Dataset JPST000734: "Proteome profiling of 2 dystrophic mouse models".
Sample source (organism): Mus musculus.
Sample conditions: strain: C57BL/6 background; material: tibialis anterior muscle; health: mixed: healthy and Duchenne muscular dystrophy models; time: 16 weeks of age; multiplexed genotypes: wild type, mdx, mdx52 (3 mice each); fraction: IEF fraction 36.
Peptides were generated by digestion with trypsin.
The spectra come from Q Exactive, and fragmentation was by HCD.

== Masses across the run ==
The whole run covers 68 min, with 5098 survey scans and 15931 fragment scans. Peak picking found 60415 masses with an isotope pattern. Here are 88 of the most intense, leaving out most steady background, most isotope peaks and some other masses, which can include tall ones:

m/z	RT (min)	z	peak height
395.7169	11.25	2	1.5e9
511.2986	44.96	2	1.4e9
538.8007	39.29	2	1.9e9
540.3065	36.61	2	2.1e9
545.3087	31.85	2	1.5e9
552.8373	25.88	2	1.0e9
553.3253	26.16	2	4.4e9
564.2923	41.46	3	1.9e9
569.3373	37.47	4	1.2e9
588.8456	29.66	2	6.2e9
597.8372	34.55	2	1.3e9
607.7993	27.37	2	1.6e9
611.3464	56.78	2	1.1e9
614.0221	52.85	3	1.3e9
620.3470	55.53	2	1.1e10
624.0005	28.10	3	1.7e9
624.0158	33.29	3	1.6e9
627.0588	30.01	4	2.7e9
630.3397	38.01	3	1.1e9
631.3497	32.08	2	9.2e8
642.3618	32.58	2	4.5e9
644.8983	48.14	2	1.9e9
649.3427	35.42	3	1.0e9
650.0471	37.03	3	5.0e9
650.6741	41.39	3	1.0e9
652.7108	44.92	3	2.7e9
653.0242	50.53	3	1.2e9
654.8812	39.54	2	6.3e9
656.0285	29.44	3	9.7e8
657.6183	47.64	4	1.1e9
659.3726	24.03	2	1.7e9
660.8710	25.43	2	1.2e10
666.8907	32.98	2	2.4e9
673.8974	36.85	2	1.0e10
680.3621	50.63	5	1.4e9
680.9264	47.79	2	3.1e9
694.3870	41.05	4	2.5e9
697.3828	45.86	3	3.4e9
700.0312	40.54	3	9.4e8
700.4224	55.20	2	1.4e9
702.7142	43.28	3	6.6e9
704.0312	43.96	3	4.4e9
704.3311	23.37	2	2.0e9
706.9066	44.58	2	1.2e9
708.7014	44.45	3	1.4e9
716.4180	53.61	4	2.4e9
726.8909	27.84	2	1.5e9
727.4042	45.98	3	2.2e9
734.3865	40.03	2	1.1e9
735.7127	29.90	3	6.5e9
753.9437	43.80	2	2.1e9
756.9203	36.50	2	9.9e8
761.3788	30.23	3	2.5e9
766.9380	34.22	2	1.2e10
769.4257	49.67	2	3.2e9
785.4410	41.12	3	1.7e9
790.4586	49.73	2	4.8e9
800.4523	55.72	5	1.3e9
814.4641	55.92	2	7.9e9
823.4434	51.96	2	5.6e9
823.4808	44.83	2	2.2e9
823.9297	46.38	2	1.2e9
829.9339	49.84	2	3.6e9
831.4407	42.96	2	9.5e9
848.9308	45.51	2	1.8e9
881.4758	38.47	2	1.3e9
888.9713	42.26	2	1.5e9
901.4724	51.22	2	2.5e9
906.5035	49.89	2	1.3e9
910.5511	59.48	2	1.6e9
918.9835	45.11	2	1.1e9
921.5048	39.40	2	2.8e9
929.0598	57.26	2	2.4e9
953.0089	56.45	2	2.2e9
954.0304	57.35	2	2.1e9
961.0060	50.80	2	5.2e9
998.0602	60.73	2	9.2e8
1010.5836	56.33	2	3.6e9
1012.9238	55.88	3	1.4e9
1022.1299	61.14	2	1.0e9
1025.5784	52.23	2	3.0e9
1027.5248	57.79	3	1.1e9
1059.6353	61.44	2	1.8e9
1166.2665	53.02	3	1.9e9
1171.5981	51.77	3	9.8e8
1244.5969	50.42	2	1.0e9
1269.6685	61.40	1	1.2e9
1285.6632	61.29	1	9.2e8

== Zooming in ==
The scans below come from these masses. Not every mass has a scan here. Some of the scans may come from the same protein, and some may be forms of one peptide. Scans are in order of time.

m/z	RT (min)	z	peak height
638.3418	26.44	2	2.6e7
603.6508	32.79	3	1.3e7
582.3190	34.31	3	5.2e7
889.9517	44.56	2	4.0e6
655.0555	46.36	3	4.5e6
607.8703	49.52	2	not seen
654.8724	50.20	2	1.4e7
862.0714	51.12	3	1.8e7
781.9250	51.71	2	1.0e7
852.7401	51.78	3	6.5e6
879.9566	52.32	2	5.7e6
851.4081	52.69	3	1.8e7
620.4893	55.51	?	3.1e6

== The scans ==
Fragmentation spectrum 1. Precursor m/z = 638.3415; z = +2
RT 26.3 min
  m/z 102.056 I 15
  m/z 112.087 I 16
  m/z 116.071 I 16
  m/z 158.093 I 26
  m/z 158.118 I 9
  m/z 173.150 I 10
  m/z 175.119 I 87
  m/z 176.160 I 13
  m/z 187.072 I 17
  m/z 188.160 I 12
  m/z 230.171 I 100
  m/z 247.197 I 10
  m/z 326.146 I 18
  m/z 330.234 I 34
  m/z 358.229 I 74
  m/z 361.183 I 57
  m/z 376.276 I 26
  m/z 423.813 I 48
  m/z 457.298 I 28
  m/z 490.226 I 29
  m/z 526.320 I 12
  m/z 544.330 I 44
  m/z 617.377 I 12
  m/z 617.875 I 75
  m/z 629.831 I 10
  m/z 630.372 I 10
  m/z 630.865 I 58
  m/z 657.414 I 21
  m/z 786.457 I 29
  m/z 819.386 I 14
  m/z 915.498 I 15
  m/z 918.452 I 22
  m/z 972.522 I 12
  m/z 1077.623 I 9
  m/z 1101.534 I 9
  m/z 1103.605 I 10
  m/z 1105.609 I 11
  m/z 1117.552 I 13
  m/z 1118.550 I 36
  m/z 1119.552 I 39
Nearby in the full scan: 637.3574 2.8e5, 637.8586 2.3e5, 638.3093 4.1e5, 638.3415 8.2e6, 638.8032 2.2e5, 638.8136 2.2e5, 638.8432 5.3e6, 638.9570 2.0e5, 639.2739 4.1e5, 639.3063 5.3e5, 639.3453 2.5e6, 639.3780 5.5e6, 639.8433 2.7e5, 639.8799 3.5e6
ID: (tmt)-QVSIEEGER (confidence 0.99)
Protein: Ras-related protein Rab-6A (Rab6a, P35279)
Assignments: 230.171 intact tag, 175.119 y(1), 358.229 b(1), 361.183 y(3), 544.330 b(3), 330.234 a(1), 786.457 b(5), 490.226 y(4), 457.298 b(2), 158.093 y(1)-NH3, 918.452 y(8), 657.414 b(4), 187.072 int EG, 112.087 immonium R-NH3, 915.498 b(6), 102.056 immonium E, 819.386 y(7), 526.320 b(3)-H2O, 972.522 b(7), 629.831 p-NH3²⁺

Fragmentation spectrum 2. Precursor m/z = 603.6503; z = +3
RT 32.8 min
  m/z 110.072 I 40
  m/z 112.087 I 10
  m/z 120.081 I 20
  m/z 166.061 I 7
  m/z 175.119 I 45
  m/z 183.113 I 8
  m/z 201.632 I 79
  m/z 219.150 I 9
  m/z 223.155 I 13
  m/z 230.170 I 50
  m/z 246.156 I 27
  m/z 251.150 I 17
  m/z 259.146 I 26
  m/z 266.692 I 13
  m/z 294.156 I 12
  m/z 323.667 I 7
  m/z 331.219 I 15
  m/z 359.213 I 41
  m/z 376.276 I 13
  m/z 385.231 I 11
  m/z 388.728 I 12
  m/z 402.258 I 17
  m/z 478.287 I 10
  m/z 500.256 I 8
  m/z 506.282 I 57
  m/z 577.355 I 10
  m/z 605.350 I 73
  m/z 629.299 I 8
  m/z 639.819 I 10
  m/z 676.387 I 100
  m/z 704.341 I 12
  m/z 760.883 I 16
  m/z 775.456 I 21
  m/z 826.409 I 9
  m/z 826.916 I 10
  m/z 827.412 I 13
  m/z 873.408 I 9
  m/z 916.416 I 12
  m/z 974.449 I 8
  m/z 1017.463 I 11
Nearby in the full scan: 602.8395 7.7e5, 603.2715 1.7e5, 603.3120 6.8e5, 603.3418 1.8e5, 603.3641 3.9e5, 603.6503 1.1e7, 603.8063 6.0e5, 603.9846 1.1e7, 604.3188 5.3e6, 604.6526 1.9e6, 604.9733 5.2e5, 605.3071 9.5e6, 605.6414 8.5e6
ID: (tmt)-EFVAVTGTEEDRAR (confidence 0.99)
Protein: NSFL1 cofactor p47 (Nsfl1c, Q9CZ44)
Assignments: 676.387 b(4), 201.632 y(3)²⁺, 605.350 b(3), 506.282 b(2), 230.170 intact tag, 175.119 y(1), 359.213 b(1), 246.156 y(2), 259.146 y(4)²⁺, 775.456 b(5), 120.081 immonium F, 402.258 y(3), 331.219 a(1), 916.416 y(8)-NH3, 385.231 y(3)-NH3, 1017.463 y(9)-NH3, 577.355 a(3), 478.287 a(2), 112.087 immonium R-NH3, 500.256 y(4)-NH3, 629.299 y(5)-NH3, 323.667 y(5)²⁺

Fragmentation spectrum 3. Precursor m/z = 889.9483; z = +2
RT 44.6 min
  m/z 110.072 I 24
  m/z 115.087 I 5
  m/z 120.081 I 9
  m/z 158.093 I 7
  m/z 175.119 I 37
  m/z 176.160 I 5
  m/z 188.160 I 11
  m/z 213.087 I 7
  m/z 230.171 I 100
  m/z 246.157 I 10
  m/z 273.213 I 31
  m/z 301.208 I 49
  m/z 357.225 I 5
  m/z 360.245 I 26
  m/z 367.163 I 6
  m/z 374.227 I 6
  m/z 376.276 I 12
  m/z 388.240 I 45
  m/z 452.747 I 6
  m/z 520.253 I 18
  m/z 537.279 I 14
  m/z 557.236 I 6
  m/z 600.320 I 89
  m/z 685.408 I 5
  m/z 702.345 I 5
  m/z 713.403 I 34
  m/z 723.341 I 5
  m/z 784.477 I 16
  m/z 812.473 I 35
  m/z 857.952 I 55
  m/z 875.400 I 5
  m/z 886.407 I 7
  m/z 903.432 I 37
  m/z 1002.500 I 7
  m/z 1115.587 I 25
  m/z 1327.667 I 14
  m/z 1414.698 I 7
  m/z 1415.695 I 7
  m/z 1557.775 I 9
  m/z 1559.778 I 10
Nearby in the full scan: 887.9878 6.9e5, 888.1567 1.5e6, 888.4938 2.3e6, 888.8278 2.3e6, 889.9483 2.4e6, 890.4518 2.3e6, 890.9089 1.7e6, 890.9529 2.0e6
ID: (tmt)-ASPDLVPM(ox)GEW(kyn)TAR (confidence 0.80); (tmt)-ASPDLVP(ox)MGEW(kyn)TAR (confidence 0.10)
Positional isomers that this scan does not fully resolve.
Protein: AP-2 complex subunit alpha-1 (Ap2a1, P17426)
Assignments, taking the likeliest candidate: 230.171 intact tag, 600.320 b(4), 857.952 p-CH4SO²⁺, 301.208 b(1), 388.240 b(2), 175.119 y(1), 903.432 y(8)-CH4SO, 812.473 b(6), 713.403 b(5), 273.213 a(1), 360.245 a(2), 1115.587 y(10)-CH4SO, 520.253 y(4)-NH3, 784.477 a(6), 1327.667 y(12)-CH4SO, 537.279 y(4), 246.157 y(2), 1415.695 b(11)-H2O+i, 158.093 y(1)-NH3, 1414.698 b(11)-H2O, 213.087 int PD, 1002.500 y(9)-CH4SO, 723.341 y(6), 685.408 a(5)

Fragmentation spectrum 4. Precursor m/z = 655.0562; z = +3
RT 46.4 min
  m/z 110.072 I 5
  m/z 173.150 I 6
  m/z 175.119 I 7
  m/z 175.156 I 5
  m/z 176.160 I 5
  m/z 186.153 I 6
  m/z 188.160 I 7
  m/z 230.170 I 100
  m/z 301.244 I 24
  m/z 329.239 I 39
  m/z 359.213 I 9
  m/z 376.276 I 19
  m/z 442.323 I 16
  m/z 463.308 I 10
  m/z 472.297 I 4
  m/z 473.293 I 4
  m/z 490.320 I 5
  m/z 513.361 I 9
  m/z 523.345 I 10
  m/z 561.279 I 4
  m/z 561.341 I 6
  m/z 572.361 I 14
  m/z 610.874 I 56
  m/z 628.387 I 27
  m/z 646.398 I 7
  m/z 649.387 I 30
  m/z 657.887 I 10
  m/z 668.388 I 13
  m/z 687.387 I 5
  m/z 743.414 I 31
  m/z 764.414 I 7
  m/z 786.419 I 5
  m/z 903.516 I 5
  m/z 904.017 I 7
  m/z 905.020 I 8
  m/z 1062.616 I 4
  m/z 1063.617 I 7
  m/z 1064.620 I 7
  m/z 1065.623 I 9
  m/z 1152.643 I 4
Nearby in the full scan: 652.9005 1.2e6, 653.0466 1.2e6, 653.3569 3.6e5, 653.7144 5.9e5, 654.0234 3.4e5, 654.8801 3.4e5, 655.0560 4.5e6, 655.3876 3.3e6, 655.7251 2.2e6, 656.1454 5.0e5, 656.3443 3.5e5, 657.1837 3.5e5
ID: (tmt)-VIADN(deam)VK(tmt)DWSK(tmt) (confidence 0.99)
Protein: Triosephosphate isomerase (Tpi1, P17751)
Assignments: 230.170 intact tag, 610.874 y(6)²⁺, 329.239 b(1), 743.414 b(5), 649.387 y(3), 628.387 b(4), 301.244 a(1), 376.276 y(1), 442.323 b(2), 572.361 int N(deam)VK(tmt), 668.388 y(7)²⁺, 463.308 y(2), 657.887 b(8)²⁺, 513.361 b(3), 764.414 y(4), 561.341 y(5)²⁺, 687.387 int DN(deam)VK(tmt), 473.293 int K(tmt)D

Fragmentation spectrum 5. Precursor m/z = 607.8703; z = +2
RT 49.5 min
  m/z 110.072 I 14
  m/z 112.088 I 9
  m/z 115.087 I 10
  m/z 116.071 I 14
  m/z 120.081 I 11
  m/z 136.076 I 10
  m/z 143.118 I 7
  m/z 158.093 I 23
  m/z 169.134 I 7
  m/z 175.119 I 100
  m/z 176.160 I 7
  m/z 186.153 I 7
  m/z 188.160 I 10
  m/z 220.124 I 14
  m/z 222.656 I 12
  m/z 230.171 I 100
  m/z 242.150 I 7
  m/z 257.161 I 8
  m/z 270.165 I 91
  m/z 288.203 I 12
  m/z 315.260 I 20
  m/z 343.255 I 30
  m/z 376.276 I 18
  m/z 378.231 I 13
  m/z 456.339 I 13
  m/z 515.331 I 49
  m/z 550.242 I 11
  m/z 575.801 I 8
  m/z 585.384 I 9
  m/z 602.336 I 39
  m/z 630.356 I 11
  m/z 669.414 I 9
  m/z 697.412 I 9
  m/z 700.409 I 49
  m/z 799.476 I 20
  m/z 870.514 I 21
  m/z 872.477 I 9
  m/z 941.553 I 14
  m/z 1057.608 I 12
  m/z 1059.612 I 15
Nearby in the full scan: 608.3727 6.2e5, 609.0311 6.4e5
ID: (tmt)-LLEDVAAVR (confidence 0.99)
Protein: Exocyst complex component 3-like 2 (Exoc3l2, D3YUP5)
Assignments: 230.171 intact tag, 175.119 y(1), 515.331 y(5), 700.409 b(4), 343.255 b(1), 158.093 y(1)-NH3, 870.514 b(6), 799.476 b(5), 315.260 a(1), 941.553 b(7), 456.339 b(2), 630.356 y(6), 872.477 y(8), 112.088 immonium R-NH3, 585.384 b(3), 257.161 y(2)-NH3, 242.150 int VAA

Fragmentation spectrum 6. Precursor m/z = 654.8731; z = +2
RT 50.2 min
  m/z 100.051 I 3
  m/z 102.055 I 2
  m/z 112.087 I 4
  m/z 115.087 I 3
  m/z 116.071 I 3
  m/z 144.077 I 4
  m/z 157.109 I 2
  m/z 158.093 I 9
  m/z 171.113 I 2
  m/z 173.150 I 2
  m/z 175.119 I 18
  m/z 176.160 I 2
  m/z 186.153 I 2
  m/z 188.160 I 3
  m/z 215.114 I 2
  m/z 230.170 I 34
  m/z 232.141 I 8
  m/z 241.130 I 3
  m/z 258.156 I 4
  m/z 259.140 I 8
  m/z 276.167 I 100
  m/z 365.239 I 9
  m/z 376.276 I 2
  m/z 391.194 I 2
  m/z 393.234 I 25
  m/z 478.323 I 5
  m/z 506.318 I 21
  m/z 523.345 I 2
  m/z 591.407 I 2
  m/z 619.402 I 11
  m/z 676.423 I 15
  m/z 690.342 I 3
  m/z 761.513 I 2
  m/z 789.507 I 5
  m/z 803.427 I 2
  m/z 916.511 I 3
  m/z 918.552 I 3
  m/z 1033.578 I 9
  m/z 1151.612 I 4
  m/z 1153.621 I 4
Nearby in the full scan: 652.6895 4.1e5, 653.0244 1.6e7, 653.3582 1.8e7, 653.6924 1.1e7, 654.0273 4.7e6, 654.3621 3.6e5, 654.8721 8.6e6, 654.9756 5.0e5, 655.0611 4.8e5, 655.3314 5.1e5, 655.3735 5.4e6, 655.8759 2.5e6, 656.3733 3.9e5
ID: (tmt)-YLLGLEDTR (confidence 0.99)
Protein: Sarcalumenin (Srl, Q7TQ48)
Assignments: 276.167 y(2), 230.170 intact tag, 393.234 b(1), 506.318 b(2), 175.119 y(1), 676.423 b(4), 619.402 b(3), 365.239 a(1), 1033.578 b(7), 158.093 y(1)-NH3, 259.140 y(2)-NH3, 789.507 b(5), 478.323 a(2), 258.156 y(2)-H2O, 112.087 immonium R-NH3, 918.552 b(6), 690.342 y(6), 916.511 y(8), 803.427 y(7), 102.055 immonium E, 761.513 a(5), 391.194 y(3), 157.109 y(1)-H2O, 591.407 a(3), 171.113 int LG

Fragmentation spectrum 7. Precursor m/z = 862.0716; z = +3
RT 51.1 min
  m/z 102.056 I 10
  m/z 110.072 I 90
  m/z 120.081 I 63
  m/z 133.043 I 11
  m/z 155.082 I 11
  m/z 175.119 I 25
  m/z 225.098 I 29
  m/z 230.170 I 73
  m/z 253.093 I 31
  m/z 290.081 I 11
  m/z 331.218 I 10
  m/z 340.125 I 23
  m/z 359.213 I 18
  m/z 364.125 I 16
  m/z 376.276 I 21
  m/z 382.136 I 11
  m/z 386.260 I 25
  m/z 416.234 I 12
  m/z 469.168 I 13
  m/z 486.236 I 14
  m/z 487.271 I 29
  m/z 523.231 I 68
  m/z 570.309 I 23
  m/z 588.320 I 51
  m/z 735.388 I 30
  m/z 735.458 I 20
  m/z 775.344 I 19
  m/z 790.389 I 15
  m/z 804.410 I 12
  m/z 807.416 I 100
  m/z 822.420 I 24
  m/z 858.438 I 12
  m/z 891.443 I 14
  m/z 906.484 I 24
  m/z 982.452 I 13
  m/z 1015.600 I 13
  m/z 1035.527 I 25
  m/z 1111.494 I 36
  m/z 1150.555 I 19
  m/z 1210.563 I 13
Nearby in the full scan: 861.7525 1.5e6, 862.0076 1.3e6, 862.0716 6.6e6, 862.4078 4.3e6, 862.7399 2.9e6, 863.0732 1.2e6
ID: (tmt)-EGATFSC(cam)EVSHDEVPGLW(diox)FR (confidence 0.85)
Protein: non-specific serine/threonine protein kinase (Obscn, J9JIB2)
Assignments: 807.416 y(6), 110.072 immonium H, 230.170 intact tag, 523.231 y(3)-NH3, 120.081 immonium F, 588.320 b(4), 1111.494 b(8), 253.093 int HD, 735.388 b(5), 487.271 b(3), 225.098 int SH, 175.119 y(1), 1035.527 y(8), 906.484 y(7), 822.420 b(6), 570.309 b(4)-H2O, 340.125 int SHD, 1150.555 y(9), 775.344 b(12)²⁺, 359.213 b(1), 364.125 int HDE-H2O, 790.389 y(6)-NH3, 486.236 int PGLW(diox), 469.168 int SHDE, 1210.563 b(9), 982.452 b(7), 804.410 b(6)-H2O, 416.234 b(2), 155.082 int PG, 382.136 int HDE, 133.043 immonium C(cam), 290.081 int C(cam)E, 331.218 a(1), 102.056 immonium E

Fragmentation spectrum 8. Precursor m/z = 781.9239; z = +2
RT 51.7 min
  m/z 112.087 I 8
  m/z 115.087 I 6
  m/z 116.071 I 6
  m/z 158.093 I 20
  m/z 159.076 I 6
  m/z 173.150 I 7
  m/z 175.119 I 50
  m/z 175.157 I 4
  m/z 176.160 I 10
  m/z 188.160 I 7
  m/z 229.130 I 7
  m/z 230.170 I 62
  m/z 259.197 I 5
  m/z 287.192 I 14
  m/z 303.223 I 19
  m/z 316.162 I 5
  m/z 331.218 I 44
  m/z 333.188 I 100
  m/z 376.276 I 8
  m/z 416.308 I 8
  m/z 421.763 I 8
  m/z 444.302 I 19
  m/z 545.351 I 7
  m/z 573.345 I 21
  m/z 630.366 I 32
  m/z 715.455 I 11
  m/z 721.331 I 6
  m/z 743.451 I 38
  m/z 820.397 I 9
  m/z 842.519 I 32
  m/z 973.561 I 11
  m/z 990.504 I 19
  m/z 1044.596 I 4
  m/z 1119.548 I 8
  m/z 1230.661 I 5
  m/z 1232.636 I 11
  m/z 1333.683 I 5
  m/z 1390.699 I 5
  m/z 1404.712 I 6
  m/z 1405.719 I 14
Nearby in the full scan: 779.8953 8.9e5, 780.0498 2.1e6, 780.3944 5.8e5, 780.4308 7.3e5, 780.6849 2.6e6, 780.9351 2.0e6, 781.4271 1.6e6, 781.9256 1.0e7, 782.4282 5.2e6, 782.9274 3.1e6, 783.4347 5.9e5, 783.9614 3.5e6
ID: (tmt)-TIEGIVMAADSAR (confidence 0.99)
Protein: Sarcalumenin (Srl, Q7TQ48)
Assignments: 333.188 y(3), 230.170 intact tag, 175.119 y(1), 331.218 b(1), 743.451 b(5), 630.366 b(4), 842.519 b(6), 573.345 b(3), 158.093 y(1)-NH3, 444.302 b(2), 990.504 y(10), 303.223 a(1), 973.561 b(7), 715.455 a(5), 1232.636 y(12), 820.397 y(8), 112.087 immonium R-NH3, 416.308 a(2), 1119.548 y(11), 229.130 y(2)-NH3, 545.351 a(3), 721.331 y(7), 159.076 int SA, 316.162 y(3)-NH3, 1230.661 b(10), 1044.596 b(8)

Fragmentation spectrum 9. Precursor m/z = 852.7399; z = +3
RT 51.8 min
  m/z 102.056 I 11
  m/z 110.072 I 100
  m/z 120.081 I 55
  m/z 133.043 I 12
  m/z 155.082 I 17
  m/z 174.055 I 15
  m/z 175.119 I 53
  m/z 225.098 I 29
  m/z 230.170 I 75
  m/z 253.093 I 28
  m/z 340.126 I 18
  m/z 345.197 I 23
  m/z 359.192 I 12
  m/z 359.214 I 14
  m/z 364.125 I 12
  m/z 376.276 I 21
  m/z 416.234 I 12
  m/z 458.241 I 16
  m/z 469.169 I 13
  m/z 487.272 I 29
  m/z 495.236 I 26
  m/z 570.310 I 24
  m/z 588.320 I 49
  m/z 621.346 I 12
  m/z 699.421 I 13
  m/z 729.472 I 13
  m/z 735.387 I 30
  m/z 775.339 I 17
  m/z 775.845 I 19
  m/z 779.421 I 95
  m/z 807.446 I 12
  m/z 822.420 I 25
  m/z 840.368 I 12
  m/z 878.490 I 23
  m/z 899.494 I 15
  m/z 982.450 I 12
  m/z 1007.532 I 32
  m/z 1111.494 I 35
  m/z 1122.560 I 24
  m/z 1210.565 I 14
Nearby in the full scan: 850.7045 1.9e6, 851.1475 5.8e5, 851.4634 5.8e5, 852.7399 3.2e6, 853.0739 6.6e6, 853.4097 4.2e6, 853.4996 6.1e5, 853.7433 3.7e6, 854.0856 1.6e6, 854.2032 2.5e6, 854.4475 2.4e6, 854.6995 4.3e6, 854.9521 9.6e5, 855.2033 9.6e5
Relative to scan 7, the neutral mass is about 28.00 Da lighter. Shared peaks include that scan's b(4), b(5), b(6), b(7), b(8), b(9), b(12)²⁺ and y(1). Moved by the same mass: scan 7's y(6) to 779.421, y(7) to 878.490, y(8) to 1007.532, y(9) to 1122.560.
ID: (tmt)-EGATFSC(cam)EVSHDEVPGLW(kyn)FR (confidence 0.85)
Protein: non-specific serine/threonine protein kinase (Obscn, J9JIB2)
Assignments: 110.072 immonium H, 779.421 y(6), 230.170 intact tag, 120.081 immonium F, 175.119 y(1), 588.320 b(4), 1111.494 b(8), 1007.532 y(8), 735.387 b(5), 225.098 int SH, 487.272 b(3), 253.093 int HD, 495.236 y(3)-NH3, 822.420 b(6), 1122.560 y(9), 570.310 b(4)-H2O, 878.490 y(7), 775.845 b(12)²⁺+i, 340.126 int SHD, 775.339 b(12)²⁺, 155.082 int PG, 458.241 int PGLW(kyn), 359.214 b(1), 1210.565 b(9), 469.169 int SHDE, 133.043 immonium C(cam), 416.234 b(2), 982.450 b(7), 102.056 immonium E

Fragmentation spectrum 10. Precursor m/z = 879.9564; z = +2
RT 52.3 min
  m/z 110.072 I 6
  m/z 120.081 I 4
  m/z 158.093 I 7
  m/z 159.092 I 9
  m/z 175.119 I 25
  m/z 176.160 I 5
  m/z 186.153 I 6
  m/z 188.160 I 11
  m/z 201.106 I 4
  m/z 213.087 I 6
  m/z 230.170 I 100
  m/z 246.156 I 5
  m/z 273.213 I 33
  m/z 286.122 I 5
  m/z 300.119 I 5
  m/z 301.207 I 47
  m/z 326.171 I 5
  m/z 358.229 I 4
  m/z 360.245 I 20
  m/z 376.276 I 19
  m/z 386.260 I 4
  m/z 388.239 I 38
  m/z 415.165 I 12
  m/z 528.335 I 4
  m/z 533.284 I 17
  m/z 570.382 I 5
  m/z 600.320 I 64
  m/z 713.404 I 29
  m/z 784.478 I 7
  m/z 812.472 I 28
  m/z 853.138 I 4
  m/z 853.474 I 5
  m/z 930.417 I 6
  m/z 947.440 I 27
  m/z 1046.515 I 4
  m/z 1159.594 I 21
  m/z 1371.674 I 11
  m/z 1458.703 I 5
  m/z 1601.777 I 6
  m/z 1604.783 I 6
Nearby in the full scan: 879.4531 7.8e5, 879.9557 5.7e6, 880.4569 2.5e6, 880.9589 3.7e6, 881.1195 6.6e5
ID: (tmt)-ASPDLVPMGEWTAR (confidence 0.99)
Protein: AP-2 complex subunit alpha-1 (Ap2a1, P17426)
Assignments: 230.170 intact tag, 600.320 b(4), 301.207 b(1), 388.239 b(2), 273.213 a(1), 713.404 b(5), 812.472 b(6), 947.440 y(8), 175.119 y(1), 1159.594 y(10), 360.245 a(2), 533.284 y(4), 415.165 int PMGE, 1371.674 y(12), 159.092 immonium W, 784.478 a(6), 158.093 y(1)-NH3, 213.087 int PD, 930.417 y(8)-NH3, 300.119 int SPD, 326.171 int PDL, 1458.703 y(13), 286.122 int PMG, 246.156 y(2), 1046.515 y(9)

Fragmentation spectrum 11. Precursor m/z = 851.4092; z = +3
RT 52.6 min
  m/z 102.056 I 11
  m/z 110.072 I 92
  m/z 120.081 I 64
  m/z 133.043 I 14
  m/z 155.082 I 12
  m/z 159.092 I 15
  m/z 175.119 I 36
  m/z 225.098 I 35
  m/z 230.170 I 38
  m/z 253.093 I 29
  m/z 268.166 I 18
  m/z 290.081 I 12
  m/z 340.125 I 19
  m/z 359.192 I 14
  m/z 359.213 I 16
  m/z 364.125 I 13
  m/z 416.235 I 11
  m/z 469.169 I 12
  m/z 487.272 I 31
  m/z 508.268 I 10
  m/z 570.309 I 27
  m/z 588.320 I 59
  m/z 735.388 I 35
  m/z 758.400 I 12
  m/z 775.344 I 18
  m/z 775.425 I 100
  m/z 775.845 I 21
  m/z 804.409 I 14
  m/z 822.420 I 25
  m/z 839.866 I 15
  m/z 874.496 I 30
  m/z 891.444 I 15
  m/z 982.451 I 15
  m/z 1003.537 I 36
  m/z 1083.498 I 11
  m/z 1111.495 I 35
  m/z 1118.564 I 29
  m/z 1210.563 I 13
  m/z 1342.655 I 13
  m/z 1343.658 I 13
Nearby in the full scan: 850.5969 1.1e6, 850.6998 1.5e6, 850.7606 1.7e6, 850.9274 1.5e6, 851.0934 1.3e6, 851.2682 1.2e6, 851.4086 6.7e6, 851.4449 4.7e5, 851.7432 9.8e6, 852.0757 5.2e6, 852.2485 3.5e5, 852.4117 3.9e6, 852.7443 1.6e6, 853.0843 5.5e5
Against scan 9, the neutral mass is about 3.99 Da lighter. Shared peaks include scan 9's b(4), b(5), b(6), b(7), b(8), b(9), b(12)²⁺ and y(1). Moved by the same mass: that scan's y(6) to 775.425, y(7) to 874.496, y(8) to 1003.537, y(9) to 1118.564.
ID: (tmt)-EGATFSC(cam)EVSHDEVPGLWFR (confidence 0.99)
Protein: non-specific serine/threonine protein kinase (Obscn, J9JIB2)
Assignments: 775.425 y(6), 110.072 immonium H, 120.081 immonium F, 588.320 b(4), 230.170 intact tag, 1003.537 y(8), 175.119 y(1), 225.098 int SH, 735.388 b(5), 1111.495 b(8), 487.272 b(3), 874.496 y(7), 1118.564 y(9), 253.093 int HD, 570.309 b(4)-H2O, 822.420 b(6), 775.845 b(12)²⁺+i, 340.125 int SHD, 775.344 b(12)²⁺, 268.166 int PGL, 359.213 b(1), 839.866 b(13)²⁺, 982.451 b(7), 159.092 immonium W, 804.409 b(6)-H2O, 133.043 immonium C(cam), 1210.563 b(9), 1342.655 y(11), 1343.658 y(11)+i, 469.169 int SHDE, 290.081 int C(cam)E, 155.082 int PG, 758.400 y(6)-NH3, 102.056 immonium E, 416.235 b(2), 1083.498 a(8), 508.268 y(3)

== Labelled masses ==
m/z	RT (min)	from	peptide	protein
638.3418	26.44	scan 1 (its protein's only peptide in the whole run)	(tmt)-QVSIEEGER	Rab6a (rests on one peptide)
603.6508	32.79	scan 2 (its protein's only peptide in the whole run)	(tmt)-EFVAVTGTEEDRAR	Nsfl1c (rests on one peptide)
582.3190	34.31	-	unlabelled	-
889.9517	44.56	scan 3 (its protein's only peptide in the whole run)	(tmt)-ASPDLVPM(ox)GEW(kyn)TAR (site uncertain)	Ap2a1 (rests on one peptide)
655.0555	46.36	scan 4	(tmt)-VIADN(deam)VK(tmt)DWSK(tmt)	Tpi1
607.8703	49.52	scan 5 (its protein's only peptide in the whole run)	(tmt)-LLEDVAAVR	Exoc3l2 (rests on one peptide)
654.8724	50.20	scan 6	(tmt)-YLLGLEDTR	Srl
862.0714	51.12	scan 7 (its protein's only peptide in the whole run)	(tmt)-EGATFSC(cam)EVSHDEVPGLW(diox)FR	Obscn (rests on one peptide)
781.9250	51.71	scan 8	(tmt)-TIEGIVMAADSAR	Srl
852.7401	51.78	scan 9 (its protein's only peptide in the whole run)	(tmt)-EGATFSC(cam)EVSHDEVPGLW(kyn)FR	Obscn (rests on one peptide)
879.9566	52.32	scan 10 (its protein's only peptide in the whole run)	(tmt)-ASPDLVPMGEWTAR	Ap2a1 (rests on one peptide)
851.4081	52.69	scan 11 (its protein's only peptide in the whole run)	(tmt)-EGATFSC(cam)EVSHDEVPGLWFR	Obscn (rests on one peptide)
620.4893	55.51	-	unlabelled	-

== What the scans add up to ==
- Scans 6 and 8: 2 peptides of Sarcalumenin (Srl, Q7TQ48). These scans cover residues 111-119 and 144-156 of its 472 residues.